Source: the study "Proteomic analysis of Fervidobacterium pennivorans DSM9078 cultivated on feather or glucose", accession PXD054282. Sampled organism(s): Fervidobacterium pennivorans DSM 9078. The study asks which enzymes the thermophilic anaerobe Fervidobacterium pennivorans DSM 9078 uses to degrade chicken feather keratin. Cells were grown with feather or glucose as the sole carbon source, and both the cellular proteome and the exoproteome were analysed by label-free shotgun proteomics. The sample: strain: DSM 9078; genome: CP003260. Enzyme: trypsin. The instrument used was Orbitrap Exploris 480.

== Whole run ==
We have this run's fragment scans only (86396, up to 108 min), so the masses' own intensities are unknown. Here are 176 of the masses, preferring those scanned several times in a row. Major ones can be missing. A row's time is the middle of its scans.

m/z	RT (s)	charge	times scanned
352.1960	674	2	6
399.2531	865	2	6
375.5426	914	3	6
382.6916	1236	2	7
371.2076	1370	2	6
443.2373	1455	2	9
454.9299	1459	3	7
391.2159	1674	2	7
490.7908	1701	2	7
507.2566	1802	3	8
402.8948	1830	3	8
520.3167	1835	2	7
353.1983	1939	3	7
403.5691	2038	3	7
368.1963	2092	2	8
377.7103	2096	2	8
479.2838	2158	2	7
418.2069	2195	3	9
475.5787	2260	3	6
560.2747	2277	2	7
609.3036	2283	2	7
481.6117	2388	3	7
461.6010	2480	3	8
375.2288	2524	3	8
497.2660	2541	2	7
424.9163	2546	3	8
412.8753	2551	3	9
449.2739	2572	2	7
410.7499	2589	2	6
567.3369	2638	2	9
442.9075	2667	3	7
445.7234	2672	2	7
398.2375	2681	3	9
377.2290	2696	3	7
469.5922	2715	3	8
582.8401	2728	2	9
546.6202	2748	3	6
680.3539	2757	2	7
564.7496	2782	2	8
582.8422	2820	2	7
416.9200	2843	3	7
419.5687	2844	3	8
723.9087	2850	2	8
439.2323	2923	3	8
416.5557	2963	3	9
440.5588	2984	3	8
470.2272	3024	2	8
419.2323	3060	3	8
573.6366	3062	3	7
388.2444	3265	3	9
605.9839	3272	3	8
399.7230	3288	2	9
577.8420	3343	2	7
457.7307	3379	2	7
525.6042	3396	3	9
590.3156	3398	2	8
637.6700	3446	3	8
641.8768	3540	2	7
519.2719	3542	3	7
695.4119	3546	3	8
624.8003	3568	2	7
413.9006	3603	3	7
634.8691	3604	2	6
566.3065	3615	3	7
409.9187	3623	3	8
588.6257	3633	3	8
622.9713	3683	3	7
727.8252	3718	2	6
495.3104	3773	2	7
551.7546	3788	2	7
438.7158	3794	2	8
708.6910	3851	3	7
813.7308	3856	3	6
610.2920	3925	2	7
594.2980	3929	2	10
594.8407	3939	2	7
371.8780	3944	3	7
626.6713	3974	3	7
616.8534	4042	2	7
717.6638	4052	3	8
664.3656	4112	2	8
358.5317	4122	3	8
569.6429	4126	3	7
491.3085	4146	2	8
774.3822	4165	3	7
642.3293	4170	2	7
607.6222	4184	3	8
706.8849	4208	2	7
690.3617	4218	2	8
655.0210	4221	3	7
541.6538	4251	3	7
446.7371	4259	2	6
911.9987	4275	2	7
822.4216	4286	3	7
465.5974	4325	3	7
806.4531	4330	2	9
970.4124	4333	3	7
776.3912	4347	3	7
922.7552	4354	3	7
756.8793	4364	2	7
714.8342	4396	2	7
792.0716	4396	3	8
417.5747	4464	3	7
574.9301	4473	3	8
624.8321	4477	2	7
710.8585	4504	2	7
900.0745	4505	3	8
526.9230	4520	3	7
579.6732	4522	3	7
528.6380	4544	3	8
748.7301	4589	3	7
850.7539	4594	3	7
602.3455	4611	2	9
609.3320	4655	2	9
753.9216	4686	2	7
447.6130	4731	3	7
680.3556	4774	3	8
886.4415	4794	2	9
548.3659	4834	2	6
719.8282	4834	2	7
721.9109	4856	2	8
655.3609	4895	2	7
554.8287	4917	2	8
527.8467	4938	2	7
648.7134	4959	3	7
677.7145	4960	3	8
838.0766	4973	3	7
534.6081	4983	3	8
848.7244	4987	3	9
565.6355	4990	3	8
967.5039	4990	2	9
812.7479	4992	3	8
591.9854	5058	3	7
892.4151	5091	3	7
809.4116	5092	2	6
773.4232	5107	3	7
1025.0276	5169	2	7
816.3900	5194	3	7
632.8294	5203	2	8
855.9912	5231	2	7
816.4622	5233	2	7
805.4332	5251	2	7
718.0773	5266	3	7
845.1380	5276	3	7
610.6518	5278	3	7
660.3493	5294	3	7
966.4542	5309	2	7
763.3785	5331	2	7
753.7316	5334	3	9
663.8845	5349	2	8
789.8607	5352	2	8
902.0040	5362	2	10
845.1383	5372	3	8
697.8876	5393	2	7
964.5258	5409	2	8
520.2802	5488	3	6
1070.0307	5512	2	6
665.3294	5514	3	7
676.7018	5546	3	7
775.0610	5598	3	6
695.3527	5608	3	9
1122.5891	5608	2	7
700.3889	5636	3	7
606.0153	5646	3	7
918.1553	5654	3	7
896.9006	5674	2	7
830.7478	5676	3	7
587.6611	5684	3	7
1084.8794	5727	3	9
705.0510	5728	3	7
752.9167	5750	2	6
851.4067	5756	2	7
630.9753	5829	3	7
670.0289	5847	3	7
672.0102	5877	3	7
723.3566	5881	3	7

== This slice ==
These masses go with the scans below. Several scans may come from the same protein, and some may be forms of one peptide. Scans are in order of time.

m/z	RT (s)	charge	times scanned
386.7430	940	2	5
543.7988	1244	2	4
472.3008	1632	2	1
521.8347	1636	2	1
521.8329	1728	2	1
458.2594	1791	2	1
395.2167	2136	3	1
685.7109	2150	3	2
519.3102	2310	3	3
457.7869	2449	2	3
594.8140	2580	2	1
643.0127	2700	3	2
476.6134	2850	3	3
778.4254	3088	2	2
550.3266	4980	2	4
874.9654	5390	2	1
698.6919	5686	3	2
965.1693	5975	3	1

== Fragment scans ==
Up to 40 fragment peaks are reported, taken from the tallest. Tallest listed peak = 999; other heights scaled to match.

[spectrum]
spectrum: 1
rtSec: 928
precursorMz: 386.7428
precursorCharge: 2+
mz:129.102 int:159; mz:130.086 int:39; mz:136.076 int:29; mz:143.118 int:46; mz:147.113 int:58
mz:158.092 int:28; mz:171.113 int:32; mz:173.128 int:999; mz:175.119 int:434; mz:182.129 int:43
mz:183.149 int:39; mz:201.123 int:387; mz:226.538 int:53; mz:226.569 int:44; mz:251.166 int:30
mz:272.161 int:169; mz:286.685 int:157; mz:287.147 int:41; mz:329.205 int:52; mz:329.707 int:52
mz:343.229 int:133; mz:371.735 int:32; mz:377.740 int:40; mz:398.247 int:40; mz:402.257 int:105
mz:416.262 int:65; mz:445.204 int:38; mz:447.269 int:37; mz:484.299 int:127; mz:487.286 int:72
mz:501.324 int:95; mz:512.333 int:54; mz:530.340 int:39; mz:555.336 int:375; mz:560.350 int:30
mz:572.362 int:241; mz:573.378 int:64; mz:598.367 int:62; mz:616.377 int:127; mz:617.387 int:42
Fragment matches: 143.12 (internal AV-CO) | 158.09 (y1-NH3) | 171.11 (internal AV) | 173.13 (a2) | 175.12 (y1) | 201.12 (b2) | 251.17 (y4 2+) | 272.16 (b3) | 286.69 (y5 2+) | 343.23 (y6 2+) | 377.74 (parent-H2O 2+) | 398.25 (internal AVAR) | 402.26 (y3) | 484.30 (y4-NH3) | 501.32 (y4) | 555.34 (y5-NH3) | 572.36 (y5) | 598.37 (b6)
First choice: SLAVARR
How sure: confident, 98%
From: Stage V sporulation protein S (Ferpe_0515, H9UAW0)

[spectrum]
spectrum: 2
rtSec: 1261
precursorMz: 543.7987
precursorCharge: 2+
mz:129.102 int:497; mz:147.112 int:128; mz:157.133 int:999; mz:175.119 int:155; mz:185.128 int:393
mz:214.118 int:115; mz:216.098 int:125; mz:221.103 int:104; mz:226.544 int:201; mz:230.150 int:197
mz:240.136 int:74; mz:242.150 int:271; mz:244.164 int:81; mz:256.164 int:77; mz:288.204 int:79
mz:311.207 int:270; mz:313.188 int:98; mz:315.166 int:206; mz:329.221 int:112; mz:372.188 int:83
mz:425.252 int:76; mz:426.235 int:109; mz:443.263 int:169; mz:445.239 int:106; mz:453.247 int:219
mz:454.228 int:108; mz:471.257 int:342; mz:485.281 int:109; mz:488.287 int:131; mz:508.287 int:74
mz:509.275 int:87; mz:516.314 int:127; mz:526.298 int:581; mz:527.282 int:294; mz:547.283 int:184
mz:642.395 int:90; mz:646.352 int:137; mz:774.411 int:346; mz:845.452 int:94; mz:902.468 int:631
Fragment matches: 129.10 (y1-H2O) | 147.11 (y1) | 157.13 (a2) | 185.13 (b2) | 214.12 (internal VN) | 242.15 (b3) | 313.19 (b4) | 315.17 (y6-NH3 2+) | 547.28 (y5) | 646.35 (y6) | 774.41 (y8) | 845.45 (y9) | 902.47 (y10)
First choice: AIGAGAVNQASK
How sure: confident, 99%
From: Stage V sporulation protein S (Ferpe_0515, H9UAW0)

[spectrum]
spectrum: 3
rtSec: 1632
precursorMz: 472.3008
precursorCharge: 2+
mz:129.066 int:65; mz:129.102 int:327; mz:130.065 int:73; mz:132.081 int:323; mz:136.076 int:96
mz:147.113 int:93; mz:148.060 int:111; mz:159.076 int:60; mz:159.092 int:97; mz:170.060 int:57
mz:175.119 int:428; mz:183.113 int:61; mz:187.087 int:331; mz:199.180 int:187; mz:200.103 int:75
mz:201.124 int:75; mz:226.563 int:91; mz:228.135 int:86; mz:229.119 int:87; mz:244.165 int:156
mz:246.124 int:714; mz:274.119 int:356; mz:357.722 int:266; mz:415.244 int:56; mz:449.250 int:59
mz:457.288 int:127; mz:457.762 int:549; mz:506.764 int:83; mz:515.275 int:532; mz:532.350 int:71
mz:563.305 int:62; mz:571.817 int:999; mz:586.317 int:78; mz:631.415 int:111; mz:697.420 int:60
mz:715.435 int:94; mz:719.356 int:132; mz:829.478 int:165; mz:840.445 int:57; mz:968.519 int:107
Fragment matches: 129.07 (b2) | 129.10 (y1-H2O) | 147.11 (y1) | 200.10 (b3) | 532.35 (y5) | 631.42 (y6)
First choice: AGAIVGSLKK
How sure: leaning, 75%
From: Stage V sporulation protein S (Ferpe_0515, H9UAW0), if the peptide is right

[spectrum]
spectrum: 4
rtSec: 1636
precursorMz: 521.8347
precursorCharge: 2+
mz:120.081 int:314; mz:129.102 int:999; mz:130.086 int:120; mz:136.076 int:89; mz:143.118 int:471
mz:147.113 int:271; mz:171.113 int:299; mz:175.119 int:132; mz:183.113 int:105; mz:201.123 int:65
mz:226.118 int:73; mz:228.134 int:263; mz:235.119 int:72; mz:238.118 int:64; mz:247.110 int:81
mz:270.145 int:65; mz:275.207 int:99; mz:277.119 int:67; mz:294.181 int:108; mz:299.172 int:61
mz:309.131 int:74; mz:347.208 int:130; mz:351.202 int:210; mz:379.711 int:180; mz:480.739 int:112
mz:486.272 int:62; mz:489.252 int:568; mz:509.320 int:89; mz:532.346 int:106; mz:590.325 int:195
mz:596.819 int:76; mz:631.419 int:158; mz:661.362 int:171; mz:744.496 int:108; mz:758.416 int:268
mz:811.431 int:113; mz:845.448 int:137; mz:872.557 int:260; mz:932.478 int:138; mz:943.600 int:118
Fragment matches: 129.10 (y1-H2O) | 130.09 (y1-NH3) | 143.12 (a2) | 147.11 (y1) | 171.11 (b2) | 228.13 (b3) | 275.21 (y2) | 299.17 (b4) | 532.35 (y5) | 631.42 (y6) | 744.50 (y7) | 872.56 (y9) | 943.60 (y10)
First choice: VAGAIVGSLKK
How sure: confident, 99%
From: Stage V sporulation protein S (Ferpe_0515, H9UAW0)

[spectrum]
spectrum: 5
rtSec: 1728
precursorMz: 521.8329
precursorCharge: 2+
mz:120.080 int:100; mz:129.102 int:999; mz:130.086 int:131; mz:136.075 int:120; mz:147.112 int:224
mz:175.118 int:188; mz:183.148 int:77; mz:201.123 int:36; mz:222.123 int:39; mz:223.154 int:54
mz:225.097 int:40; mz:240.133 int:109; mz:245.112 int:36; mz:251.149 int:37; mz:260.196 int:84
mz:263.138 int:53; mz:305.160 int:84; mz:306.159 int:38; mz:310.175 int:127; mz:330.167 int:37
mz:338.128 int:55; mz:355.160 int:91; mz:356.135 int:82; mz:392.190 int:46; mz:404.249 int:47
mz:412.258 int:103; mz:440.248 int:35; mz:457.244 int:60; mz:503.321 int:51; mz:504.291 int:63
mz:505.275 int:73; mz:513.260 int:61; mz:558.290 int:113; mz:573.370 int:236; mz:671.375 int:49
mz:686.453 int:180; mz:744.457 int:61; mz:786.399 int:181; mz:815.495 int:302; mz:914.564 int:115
Fragment matches: 129.10 (y1-H2O) | 130.09 (y1-NH3) | 147.11 (y1) | 260.20 (y2) | 404.25 (y4) | 503.32 (y5) | 744.46 (y8) | 815.50 (y9) | 914.56 (y10)
First choice: KVAGAIVGSLK
How sure: confident, 99%
From: Stage V sporulation protein S (Ferpe_0515, H9UAW0)

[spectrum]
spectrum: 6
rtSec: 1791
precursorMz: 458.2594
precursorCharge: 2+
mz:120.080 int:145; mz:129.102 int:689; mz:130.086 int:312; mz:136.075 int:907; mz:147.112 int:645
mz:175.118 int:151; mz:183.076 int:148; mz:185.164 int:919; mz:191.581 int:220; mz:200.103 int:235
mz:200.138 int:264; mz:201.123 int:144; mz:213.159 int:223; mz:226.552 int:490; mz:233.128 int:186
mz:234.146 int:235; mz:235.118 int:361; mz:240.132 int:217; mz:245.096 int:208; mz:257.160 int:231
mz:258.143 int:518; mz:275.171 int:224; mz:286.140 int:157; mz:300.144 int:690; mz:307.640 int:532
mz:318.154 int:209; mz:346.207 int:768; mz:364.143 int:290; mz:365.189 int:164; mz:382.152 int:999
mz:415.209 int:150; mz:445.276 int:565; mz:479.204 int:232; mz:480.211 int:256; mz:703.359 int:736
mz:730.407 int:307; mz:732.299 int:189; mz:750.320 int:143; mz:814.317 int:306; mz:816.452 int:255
Fragment matches: 129.10 (y1-H2O) | 130.09 (y1-NH3) | 147.11 (y1) | 185.16 (a2) | 213.16 (b2) | 258.14 (y2-H2O) | 703.36 (y6) | 816.45 (y7)
First choice: VLGELQEK
How sure: tentative, 50%
Other candidates: VTPELTQK - doubtful, 20%
Different peptides fit this precursor.
From: Ribonuclease 3 (rnc, H9UD43), if the peptide is right
Likely interfering peptide: HPM(ox)PYGDLVAQK/3 at m/z 457.89, with 235.12 (b2) | 275.17 (y2) | 346.21 (y3) | 382.15 (b3) | 445.28 (y4) | 479.20 (b4) | 730.41 (y7) | 814.32 (b7)

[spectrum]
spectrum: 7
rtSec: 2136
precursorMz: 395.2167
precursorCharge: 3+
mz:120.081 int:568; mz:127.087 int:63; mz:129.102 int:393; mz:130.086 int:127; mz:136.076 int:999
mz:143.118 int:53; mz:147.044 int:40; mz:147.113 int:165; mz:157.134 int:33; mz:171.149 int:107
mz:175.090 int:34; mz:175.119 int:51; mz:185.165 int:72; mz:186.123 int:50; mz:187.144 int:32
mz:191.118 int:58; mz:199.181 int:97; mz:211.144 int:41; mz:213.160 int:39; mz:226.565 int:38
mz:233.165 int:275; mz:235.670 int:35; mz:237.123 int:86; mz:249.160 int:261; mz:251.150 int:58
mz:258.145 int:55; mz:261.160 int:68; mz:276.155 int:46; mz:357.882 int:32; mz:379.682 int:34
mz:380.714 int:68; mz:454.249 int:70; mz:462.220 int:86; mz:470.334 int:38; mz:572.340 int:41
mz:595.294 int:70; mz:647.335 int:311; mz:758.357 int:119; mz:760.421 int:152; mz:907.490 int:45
Fragment matches: 120.08 (immonium F) | 129.10 (y1-H2O) | 130.09 (y1-NH3) | 136.08 (immonium Y) | 147.11 (y1) | 186.12 (internal GK) | 233.17 (internal IF-CO) | 249.16 (a2) | 258.15 (y2-H2O) | 261.16 (internal IF) | 276.16 (y2) | 380.71 (y7 2+) | 454.25 (y8 2+) | 462.22 (y4) | 647.34 (y6) | 760.42 (y7) | 907.49 (y8)
First choice: YIFLGKGEEK
How sure: confident, 99%
From: Ribonuclease 3 (rnc, H9UD43)

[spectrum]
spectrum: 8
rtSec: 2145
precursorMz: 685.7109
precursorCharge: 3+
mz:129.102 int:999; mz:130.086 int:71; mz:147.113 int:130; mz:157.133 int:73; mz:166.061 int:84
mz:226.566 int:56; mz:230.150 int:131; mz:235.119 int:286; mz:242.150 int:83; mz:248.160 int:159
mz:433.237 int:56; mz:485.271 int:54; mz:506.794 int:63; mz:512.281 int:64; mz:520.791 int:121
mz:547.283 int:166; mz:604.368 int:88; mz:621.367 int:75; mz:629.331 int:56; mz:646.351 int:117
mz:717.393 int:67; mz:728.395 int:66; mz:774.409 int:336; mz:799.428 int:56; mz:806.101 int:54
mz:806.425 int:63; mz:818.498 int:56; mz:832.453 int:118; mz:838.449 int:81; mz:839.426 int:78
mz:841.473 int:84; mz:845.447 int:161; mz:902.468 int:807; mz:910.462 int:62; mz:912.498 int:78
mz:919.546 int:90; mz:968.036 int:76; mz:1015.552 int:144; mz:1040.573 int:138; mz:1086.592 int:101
Compared with scan 2, this peptide measures about 968.53 Da heavier. The peaks in common include scan 2's y1, y5, y6, y8, y9 and y10.
Fragment matches: 129.10 (y1-H2O) | 130.09 (y1-NH3) | 147.11 (y1) | 242.15 (internal IQ) | 433.24 (y4) | 485.27 (b8 2+) | 512.28 (b9-NH3 2+) | 520.79 (b9 2+) | 547.28 (y5) | 629.33 (y6-NH3) | 646.35 (y6) | 717.39 (y7) | 728.40 (b6) | 774.41 (y8) | 841.47 (b7) | 845.45 (y9) | 902.47 (y10) | 1015.55 (y11) | 1040.57 (b9) | 1086.59 (y12)
First choice: KNEKVEIQAIGAGAVNQASK
How sure: confident, 99%
From: Stage V sporulation protein S (Ferpe_0515, H9UAW0)

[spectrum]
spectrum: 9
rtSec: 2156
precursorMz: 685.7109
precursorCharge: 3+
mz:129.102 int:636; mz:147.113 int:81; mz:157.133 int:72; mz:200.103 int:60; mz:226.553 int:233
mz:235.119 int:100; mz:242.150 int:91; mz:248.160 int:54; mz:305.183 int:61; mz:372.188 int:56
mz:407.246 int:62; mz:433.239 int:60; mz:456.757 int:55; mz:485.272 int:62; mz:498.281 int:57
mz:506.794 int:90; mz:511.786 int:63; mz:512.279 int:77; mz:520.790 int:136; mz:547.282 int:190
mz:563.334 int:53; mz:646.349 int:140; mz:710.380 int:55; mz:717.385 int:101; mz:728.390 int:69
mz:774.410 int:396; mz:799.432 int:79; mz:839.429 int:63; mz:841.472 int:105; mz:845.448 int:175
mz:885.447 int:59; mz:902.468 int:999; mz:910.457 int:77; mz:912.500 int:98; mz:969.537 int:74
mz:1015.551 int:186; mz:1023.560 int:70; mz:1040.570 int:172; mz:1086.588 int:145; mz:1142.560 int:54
The same precursor as scan 8 and at about the same time. The peaks in common include scan 8's y5, y6, y7, y8, y9, y10, y11 and y12.
Fragment matches: 129.10 (y1-H2O) | 147.11 (y1) | 200.10 (internal QA) | 242.15 (internal IQ) | 305.18 (y3) | 372.19 (b3) | 433.24 (y4) | 485.27 (b8 2+) | 511.79 (b9-H2O 2+) | 512.28 (b9-NH3 2+) | 520.79 (b9 2+) | 547.28 (y5) | 646.35 (y6) | 710.38 (b6-H2O) | 717.39 (y7) | 728.39 (b6) | 774.41 (y8) | 841.47 (b7) | 845.45 (y9) | 885.45 (y10-NH3) | 902.47 (y10) | 969.54 (b8) | 1015.55 (y11) | 1040.57 (b9) | 1086.59 (y12)
First choice: KNEKVEIQAIGAGAVNQASK
How sure: confident, 99%
From: Stage V sporulation protein S (Ferpe_0515, H9UAW0)

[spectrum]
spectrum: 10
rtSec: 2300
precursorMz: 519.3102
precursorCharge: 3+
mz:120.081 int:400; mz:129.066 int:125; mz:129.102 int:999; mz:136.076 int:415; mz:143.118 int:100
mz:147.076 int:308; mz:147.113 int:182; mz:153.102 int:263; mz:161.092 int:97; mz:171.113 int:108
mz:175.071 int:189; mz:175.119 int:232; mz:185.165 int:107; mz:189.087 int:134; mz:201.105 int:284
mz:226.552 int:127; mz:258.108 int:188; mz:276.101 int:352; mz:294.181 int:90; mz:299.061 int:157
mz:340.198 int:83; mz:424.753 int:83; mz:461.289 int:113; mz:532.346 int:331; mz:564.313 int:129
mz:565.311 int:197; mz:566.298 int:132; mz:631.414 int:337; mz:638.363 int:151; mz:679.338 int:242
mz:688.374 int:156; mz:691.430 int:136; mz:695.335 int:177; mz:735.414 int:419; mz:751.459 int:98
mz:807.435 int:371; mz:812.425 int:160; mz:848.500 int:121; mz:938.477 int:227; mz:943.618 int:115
Relative to scan 4, this peptide measures about 513.25 Da heavier. Recurring here: scan 4's y1, y5 and y6. Moved by the same mass: scan 4's b4 to 812.43 (b9 here).
Fragment matches: 129.10 (y1-H2O) | 147.08 (a2) | 147.11 (y1) | 175.07 (b2) | 461.29 (y14 3+) | 532.35 (y5) | 631.41 (y6) | 691.43 (y14 2+) | 812.43 (b9)
First choice: SSPNKVAGAIVGSLKK
How sure: fairly confident, 90%
From: Stage V sporulation protein S (Ferpe_0515, H9UAW0)

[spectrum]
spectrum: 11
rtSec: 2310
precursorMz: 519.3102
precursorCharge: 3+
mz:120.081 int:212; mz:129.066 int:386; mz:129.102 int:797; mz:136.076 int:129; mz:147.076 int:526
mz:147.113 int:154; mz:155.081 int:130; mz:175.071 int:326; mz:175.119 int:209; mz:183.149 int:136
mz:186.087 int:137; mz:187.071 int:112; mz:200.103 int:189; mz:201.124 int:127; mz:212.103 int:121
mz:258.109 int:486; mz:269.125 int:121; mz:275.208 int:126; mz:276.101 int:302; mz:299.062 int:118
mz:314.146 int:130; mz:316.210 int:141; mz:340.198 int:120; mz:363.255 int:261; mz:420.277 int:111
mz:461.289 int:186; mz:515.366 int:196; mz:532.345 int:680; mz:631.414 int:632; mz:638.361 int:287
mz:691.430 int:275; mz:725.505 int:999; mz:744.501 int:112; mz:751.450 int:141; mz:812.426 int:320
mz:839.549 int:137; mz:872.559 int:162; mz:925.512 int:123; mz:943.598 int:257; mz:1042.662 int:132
The same precursor as scan 10 and at about the same time. The peaks in common include scan 10's b2, b9, y1, y5, y6, y14 2+ and y14 3+.
Fragment matches: 129.10 (y1-H2O) | 147.08 (a2) | 147.11 (y1) | 175.07 (b2) | 200.10 (internal AGA) | 275.21 (y2) | 316.21 (y6 2+) | 340.20 (internal PNK) | 461.29 (y14 3+) | 532.35 (y5) | 631.41 (y6) | 691.43 (y14 2+) | 744.50 (y7) | 812.43 (b9) | 872.56 (y9) | 925.51 (b10) | 943.60 (y10) | 1042.66 (y11)
First choice: SSPNKVAGAIVGSLKK
How sure: confident, 99%
From: Stage V sporulation protein S (Ferpe_0515, H9UAW0)

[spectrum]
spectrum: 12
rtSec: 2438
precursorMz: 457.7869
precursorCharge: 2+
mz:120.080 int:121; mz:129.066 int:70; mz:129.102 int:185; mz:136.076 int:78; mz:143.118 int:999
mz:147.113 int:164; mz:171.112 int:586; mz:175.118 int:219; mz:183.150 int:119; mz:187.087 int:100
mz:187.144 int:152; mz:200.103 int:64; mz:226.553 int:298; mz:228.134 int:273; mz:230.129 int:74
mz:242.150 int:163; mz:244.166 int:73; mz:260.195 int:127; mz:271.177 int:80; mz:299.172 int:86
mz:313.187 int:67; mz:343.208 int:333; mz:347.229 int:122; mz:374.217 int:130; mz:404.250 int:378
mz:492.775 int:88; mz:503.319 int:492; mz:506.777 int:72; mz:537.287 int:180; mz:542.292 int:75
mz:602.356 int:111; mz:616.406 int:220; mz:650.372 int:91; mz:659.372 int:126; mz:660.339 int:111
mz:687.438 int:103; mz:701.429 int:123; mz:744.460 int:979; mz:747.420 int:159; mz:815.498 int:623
Against scan 5, this peptide measures about 128.09 Da lighter. The peaks in common include scan 5's y1, y2, y4, y5, y8 and y9.
Fragment matches: 129.07 (internal AG) | 129.10 (y1-H2O) | 143.12 (a2) | 147.11 (y1) | 171.11 (b2) | 200.10 (internal AGA) | 228.13 (b3) | 242.15 (internal GAI) | 260.20 (y2) | 271.18 (a4) | 299.17 (b4) | 313.19 (internal AGAI) | 347.23 (y3) | 404.25 (y4) | 503.32 (y5) | 616.41 (y6) | 687.44 (y7) | 744.46 (y8) | 815.50 (y9)
First choice: VAGAIVGSLK
How sure: confident, 99%
From: Stage V sporulation protein S (Ferpe_0515, H9UAW0)

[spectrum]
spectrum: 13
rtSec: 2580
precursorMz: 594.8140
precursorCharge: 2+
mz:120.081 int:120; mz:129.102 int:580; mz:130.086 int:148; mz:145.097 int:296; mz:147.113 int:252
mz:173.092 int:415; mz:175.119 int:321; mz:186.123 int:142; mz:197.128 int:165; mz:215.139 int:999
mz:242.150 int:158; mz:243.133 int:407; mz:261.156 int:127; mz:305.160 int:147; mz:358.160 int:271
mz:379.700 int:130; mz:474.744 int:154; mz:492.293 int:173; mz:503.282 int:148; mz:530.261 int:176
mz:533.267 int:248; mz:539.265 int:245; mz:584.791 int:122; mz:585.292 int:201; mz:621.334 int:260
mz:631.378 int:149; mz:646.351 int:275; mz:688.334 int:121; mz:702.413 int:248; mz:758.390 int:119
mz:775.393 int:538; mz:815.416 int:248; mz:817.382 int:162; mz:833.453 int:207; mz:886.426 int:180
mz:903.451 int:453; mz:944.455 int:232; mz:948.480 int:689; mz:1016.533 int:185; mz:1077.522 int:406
Fragment matches: 145.10 (a2) | 173.09 (b2) | 175.12 (y1) | 533.27 (y4) | 646.35 (y5) | 775.39 (y6) | 886.43 (y7-NH3) | 903.45 (y7) | 1016.53 (y8)
First choice: TALQEITQER
How sure: confident, 99%
From: Ribonuclease 3 (rnc, H9UD43)

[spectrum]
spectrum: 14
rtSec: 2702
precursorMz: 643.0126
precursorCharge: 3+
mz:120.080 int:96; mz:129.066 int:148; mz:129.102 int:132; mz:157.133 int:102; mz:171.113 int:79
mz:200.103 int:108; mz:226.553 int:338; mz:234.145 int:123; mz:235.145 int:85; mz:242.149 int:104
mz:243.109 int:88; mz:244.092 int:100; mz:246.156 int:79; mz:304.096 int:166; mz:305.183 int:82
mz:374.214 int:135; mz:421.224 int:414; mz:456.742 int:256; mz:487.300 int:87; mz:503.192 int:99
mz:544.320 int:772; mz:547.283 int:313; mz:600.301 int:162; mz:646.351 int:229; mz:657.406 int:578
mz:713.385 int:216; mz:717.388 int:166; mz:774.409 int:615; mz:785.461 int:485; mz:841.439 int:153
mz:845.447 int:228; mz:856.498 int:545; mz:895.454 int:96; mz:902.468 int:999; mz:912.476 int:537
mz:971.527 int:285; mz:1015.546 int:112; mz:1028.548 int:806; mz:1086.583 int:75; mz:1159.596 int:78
Against scan 8, this peptide measures about 128.09 Da lighter. Shared peaks include that scan's y5, y6, y7, y8, y9, y10, y11 and y12. Shifted by that mass, divided by the ion's charge: that scan's b6 to 600.30 (b5 here), b7 to 713.39 (b6 here), b8 2+ to 421.22 (b7 2+ here), b9 to 912.48 (b8 here), b9 2+ to 456.74 (b8 2+ here).
Fragment matches: 129.07 (internal GA) | 129.10 (y1-H2O) | 171.11 (internal IG) | 200.10 (internal QA) | 234.15 (y2) | 242.15 (internal IQ) | 243.11 (internal NQ) | 244.09 (b2) | 305.18 (y3) | 421.22 (b7 2+) | 456.74 (b8 2+) | 547.28 (y5) | 600.30 (b5) | 646.35 (y6) | 713.39 (b6) | 717.39 (y7) | 774.41 (y8) | 841.44 (b7) | 845.45 (y9) | 895.45 (b8-NH3) | 902.47 (y10) | 912.48 (b8) | 1015.55 (y11) | 1086.58 (y12)
First choice: NEKVEIQAIGAGAVNQASK
How sure: confident, 99%
From: Stage V sporulation protein S (Ferpe_0515, H9UAW0)

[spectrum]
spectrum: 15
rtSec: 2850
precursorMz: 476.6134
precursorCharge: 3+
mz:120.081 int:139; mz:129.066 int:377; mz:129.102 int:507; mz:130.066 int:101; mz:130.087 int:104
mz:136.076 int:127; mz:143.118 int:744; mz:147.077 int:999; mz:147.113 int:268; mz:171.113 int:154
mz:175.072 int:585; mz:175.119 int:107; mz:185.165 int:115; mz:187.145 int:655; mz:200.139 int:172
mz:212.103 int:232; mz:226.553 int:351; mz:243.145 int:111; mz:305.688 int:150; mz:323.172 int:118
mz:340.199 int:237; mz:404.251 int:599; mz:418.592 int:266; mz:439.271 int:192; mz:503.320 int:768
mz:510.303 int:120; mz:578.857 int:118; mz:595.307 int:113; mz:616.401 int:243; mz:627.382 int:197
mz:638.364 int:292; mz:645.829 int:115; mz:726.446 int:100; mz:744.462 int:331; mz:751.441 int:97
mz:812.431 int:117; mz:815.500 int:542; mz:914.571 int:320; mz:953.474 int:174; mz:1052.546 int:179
Relative to scan 10, the neutral mass is about 128.09 Da lighter. Shared peaks include scan 10's b2, b9 and y1. Shifted by that mass, divided by the ion's charge: that scan's y5 to 404.25 (y4 here), y6 to 503.32 (y5 here), y14 2+ to 627.38 (y13 2+ here), y14 3+ to 418.59 (y13 3+ here).
Fragment matches: 129.07 (internal AG) | 129.10 (y1-H2O) | 130.09 (y1-NH3) | 143.12 (internal VA-CO) | 147.08 (a2) | 147.11 (y1) | 171.11 (internal VA) | 175.07 (b2) | 212.10 (internal PN) | 243.15 (internal NK) | 340.20 (internal PNK) | 404.25 (y4) | 418.59 (y13 3+) | 439.27 (internal PNKV) | 503.32 (y5) | 510.30 (internal PNKVA) | 578.86 (y12 2+) | 616.40 (y6) | 627.38 (y13 2+) | 726.45 (y8-H2O) | 744.46 (y8) | 812.43 (b9) | 815.50 (y9) | 914.57 (y10)
First choice: SSPNKVAGAIVGSLK
How sure: confident, 99%
From: Stage V sporulation protein S (Ferpe_0515, H9UAW0)

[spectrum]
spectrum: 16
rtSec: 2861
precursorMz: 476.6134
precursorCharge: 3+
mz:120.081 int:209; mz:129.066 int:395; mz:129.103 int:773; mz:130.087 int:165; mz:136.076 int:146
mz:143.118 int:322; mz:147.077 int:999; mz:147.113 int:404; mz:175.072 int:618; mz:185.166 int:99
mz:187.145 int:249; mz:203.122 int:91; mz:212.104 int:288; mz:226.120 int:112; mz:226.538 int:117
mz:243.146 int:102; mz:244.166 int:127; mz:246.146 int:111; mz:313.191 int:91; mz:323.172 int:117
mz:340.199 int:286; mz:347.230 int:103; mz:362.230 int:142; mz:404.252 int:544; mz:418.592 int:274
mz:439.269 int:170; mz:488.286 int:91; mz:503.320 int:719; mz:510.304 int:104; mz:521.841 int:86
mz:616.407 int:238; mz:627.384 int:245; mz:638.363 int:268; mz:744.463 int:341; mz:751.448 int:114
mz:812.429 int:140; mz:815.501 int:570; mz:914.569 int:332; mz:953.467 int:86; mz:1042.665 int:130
The same precursor as scan 15 and at about the same time. Recurring here: that scan's y4, y5, y6, y8, y9, y10, y13 2+ and y13 3+.
Fragment matches: 129.07 (internal AG) | 129.10 (y1-H2O) | 130.09 (y1-NH3) | 147.08 (a2) | 147.11 (y1) | 175.07 (b2) | 212.10 (internal PN) | 243.15 (internal NK) | 340.20 (internal PNK) | 347.23 (y3) | 404.25 (y4) | 418.59 (y13 3+) | 439.27 (internal PNKV) | 503.32 (y5) | 510.30 (internal PNKVA) | 521.84 (y11 2+) | 616.41 (y6) | 627.38 (y13 2+) | 744.46 (y8) | 812.43 (b9) | 815.50 (y9) | 914.57 (y10) | 1042.67 (y11)
First choice: SSPNKVAGAIVGSLK
How sure: confident, 99%
From: Stage V sporulation protein S (Ferpe_0515, H9UAW0)

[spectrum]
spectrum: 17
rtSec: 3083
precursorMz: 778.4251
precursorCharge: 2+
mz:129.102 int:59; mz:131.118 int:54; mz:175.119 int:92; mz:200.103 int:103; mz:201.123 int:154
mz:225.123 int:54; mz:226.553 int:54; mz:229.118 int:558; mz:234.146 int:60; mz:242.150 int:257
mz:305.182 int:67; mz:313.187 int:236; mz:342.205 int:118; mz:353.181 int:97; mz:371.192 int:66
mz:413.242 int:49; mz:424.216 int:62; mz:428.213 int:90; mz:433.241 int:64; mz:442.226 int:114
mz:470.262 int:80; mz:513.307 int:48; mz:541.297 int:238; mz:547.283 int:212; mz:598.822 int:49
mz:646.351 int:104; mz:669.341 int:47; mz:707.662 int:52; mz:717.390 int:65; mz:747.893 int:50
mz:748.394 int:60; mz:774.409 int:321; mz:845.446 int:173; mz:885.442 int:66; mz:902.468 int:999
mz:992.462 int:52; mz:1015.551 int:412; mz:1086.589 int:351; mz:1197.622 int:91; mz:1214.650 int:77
Against scan 14, this peptide measures about 371.18 Da lighter. Shared peaks include that scan's y5, y6, y7, y8, y9, y10, y11 and y12. Moved by the same mass: scan 14's b5 to 229.12 (b2 here), b6 to 342.21 (b3 here), b7 to 470.26 (b4 here), b8 to 541.30 (b5 here).
Fragment matches: 129.10 (y1-H2O) | 200.10 (internal QA) | 201.12 (a2) | 229.12 (b2) | 234.15 (y2) | 242.15 (internal IQ) | 305.18 (y3) | 313.19 (internal IQA) | 342.21 (b3) | 353.18 (internal EIQ-H2O) | 371.19 (internal EIQ) | 433.24 (y4) | 442.23 (internal EIQA) | 470.26 (b4) | 541.30 (b5) | 547.28 (y5) | 598.82 (y13-H2O 2+) | 646.35 (y6) | 717.39 (y7) | 774.41 (y8) | 845.45 (y9) | 885.44 (y10-NH3) | 902.47 (y10) | 1015.55 (y11) | 1086.59 (y12) | 1197.62 (y13-NH3) | 1214.65 (y13)
First choice: VEIQAIGAGAVNQASK
How sure: confident, 99%
From: Stage V sporulation protein S (Ferpe_0515, H9UAW0)

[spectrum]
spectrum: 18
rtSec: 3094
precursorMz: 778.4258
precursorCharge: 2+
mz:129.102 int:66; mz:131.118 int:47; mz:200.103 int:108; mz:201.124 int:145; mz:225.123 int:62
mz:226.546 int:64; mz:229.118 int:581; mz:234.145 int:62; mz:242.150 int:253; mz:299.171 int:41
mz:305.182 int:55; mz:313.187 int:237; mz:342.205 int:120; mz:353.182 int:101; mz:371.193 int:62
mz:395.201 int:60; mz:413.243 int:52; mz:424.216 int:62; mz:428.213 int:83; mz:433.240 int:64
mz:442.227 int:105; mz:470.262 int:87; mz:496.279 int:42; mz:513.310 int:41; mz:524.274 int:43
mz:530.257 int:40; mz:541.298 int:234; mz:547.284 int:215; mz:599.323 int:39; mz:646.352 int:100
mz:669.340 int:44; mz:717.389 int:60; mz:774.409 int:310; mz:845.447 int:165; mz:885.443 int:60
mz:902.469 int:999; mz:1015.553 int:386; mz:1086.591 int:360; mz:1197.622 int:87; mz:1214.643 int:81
The same precursor as scan 17 and at about the same time. The peaks in common include scan 17's y6, y7, y8, y9, y10, y11, y12 and y13.
Fragment matches: 129.10 (y1-H2O) | 200.10 (internal QA) | 201.12 (a2) | 229.12 (b2) | 234.15 (y2) | 242.15 (internal IQ) | 299.17 (internal IGAG) | 305.18 (y3) | 313.19 (internal IQA) | 342.21 (b3) | 353.18 (internal EIQ-H2O) | 371.19 (internal EIQ) | 433.24 (y4) | 442.23 (internal EIQA) | 470.26 (b4) | 524.27 (b5-NH3) | 530.26 (y5-NH3) | 541.30 (b5) | 547.28 (y5) | 646.35 (y6) | 717.39 (y7) | 774.41 (y8) | 845.45 (y9) | 885.44 (y10-NH3) | 902.47 (y10) | 1015.55 (y11) | 1086.59 (y12) | 1197.62 (y13-NH3) | 1214.64 (y13)
First choice: VEIQAIGAGAVNQASK
How sure: confident, 99%
From: Stage V sporulation protein S (Ferpe_0515, H9UAW0)

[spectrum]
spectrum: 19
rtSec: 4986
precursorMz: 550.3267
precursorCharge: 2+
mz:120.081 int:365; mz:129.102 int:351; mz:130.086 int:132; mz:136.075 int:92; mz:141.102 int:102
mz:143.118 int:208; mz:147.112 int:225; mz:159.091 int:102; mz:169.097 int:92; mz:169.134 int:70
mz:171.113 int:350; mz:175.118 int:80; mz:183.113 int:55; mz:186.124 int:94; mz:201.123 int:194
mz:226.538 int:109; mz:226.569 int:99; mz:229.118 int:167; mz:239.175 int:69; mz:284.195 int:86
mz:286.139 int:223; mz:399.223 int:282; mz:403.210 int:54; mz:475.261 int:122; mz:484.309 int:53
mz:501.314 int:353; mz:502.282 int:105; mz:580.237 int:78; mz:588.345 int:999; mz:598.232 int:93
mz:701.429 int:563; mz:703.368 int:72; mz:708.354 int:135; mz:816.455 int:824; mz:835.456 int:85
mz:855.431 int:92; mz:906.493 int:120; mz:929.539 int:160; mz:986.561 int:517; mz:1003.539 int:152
Fragment matches: no assignments
First choice: no reliable match

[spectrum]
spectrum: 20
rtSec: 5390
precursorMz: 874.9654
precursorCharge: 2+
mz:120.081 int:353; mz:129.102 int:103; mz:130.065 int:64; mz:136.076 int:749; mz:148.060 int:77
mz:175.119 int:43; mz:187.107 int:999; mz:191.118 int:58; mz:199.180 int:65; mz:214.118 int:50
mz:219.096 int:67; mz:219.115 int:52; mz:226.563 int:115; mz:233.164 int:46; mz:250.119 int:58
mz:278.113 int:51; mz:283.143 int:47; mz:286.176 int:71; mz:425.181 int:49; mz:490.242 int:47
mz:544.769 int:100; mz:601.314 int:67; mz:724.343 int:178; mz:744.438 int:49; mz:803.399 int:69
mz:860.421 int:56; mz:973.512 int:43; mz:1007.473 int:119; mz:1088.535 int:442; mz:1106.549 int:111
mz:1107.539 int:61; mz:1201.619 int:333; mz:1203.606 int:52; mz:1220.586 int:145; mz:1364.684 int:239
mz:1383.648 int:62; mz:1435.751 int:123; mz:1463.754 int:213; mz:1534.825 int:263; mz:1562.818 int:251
Fragment matches: 120.08 (immonium F) | 136.08 (immonium Y) | 187.11 (y2) | 286.18 (y3) | 544.77 (b9 2+) | 601.31 (b10 2+) | 803.40 (b6) | 860.42 (b7) | 973.51 (b8) | 1088.54 (b9) | 1201.62 (b10) | 1203.61 (y11) | 1364.68 (b11) | 1435.75 (a12) | 1463.75 (b12) | 1534.83 (a13) | 1562.82 (b13)
First choice: RFLEQEGLDLYVVPA
How sure: confident, 99%
From: Stage V sporulation protein S (Ferpe_0515, H9UAW0)

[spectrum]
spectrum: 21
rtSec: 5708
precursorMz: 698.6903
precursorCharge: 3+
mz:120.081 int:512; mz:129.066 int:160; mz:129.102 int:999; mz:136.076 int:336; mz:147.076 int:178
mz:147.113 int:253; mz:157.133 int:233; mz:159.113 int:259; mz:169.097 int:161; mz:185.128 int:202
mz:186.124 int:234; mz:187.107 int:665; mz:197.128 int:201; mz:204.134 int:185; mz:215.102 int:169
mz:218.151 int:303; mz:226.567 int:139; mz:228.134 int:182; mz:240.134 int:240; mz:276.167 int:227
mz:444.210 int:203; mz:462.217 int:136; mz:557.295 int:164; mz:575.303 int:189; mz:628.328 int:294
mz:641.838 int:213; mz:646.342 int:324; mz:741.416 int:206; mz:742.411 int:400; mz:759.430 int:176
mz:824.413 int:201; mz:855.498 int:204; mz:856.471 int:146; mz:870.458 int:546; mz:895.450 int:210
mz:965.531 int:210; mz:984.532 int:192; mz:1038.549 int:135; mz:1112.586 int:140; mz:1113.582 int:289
Fragment matches: 129.07 (b2) | 129.10 (y1-H2O) | 136.08 (immonium Y) | 147.11 (y1) | 159.11 (y3 2+) | 186.12 (y2-H2O) | 187.11 (y2-NH3) | 204.13 (y2) | 228.13 (b3) | 824.41 (y7) | 895.45 (y8)
First choice: GAVASEEVLTEIASQYELGK
How sure: fairly confident, 90%
From: Ribonuclease 3 (rnc, H9UD43)

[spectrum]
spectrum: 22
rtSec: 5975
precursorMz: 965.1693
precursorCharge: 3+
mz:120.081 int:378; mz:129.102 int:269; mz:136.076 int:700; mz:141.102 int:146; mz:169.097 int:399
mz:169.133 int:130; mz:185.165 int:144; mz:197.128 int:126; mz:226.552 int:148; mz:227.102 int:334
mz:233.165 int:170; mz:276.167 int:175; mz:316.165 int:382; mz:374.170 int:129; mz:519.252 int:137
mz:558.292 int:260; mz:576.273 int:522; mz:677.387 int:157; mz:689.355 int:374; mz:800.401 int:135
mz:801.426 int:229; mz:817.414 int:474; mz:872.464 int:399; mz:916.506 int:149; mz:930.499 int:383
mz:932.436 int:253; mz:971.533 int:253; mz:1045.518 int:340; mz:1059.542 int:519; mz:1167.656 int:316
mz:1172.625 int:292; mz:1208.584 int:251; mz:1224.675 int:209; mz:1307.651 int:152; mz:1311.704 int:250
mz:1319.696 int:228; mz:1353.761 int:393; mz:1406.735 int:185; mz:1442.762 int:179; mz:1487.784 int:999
Fragment matches: 120.08 (immonium F) | 136.08 (immonium Y) | 141.10 (internal PA-CO) | 169.10 (internal PA) | 169.13 (internal VP-CO) | 197.13 (internal VP) | 233.17 (a2) | 276.17 (y2) | 316.17 (internal PAF) | 519.25 (y4) | 558.29 (internal PAFIE) | 576.27 (y5) | 689.36 (y6) | 817.41 (b7) | 930.50 (y8) | 932.44 (b8) | 1045.52 (b9) | 1059.54 (y9) | 1172.63 (y10) | 1208.58 (b10) | 1307.65 (b11) | 1319.70 (y11) | 1487.78 (y13)
First choice: FLEQEGLDLYVVPAFIEIQIGNETR
How sure: confident, 99%
From: Stage V sporulation protein S (Ferpe_0515, H9UAW0)

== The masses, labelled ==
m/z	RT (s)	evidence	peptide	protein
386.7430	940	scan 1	SLAVARR	Stage V sporulation protein S (H9UAW0)
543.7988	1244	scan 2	AIGAGAVNQASK	Stage V sporulation protein S (H9UAW0)
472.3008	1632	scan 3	AGAIVGSLKK (uncertain)	Stage V sporulation protein S (H9UAW0), if the peptide is right
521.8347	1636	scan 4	VAGAIVGSLKK	Stage V sporulation protein S (H9UAW0)
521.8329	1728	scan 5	KVAGAIVGSLK	Stage V sporulation protein S (H9UAW0)
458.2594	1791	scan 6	VLGELQEK (uncertain)	rnc, if the peptide is right
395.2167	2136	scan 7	YIFLGKGEEK	rnc
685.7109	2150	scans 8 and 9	KNEKVEIQAIGAGAVNQASK	Stage V sporulation protein S (H9UAW0)
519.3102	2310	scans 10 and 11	SSPNKVAGAIVGSLKK	Stage V sporulation protein S (H9UAW0)
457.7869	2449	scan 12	VAGAIVGSLK	Stage V sporulation protein S (H9UAW0)
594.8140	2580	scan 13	TALQEITQER	rnc
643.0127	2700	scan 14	NEKVEIQAIGAGAVNQASK	Stage V sporulation protein S (H9UAW0)
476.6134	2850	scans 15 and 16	SSPNKVAGAIVGSLK	Stage V sporulation protein S (H9UAW0)
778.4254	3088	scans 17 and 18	VEIQAIGAGAVNQASK	Stage V sporulation protein S (H9UAW0)
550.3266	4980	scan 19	unlabelled	-
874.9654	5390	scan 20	RFLEQEGLDLYVVPA	Stage V sporulation protein S (H9UAW0)
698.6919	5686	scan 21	GAVASEEVLTEIASQYELGK	rnc
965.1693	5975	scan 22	FLEQEGLDLYVVPAFIEIQIGNETR	Stage V sporulation protein S (H9UAW0)

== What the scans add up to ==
- Scans 1, 2, 4, 5, 8, 9, 10, 11, 12, 14, 15, 16, 17, 18, 20 and 22: 12 peptides of Stage V sporulation protein S (Ferpe_0515, H9UAW0). These scans cover residues 10-76 of its 92 residues. Scan 3 may belong here too.
- Scans 7, 13 and 21: 3 peptides of Ribonuclease 3 (rnc, H9UD43). These scans cover residues 88-117 and 173-182 of its 245 residues. Scan 6 may belong here too.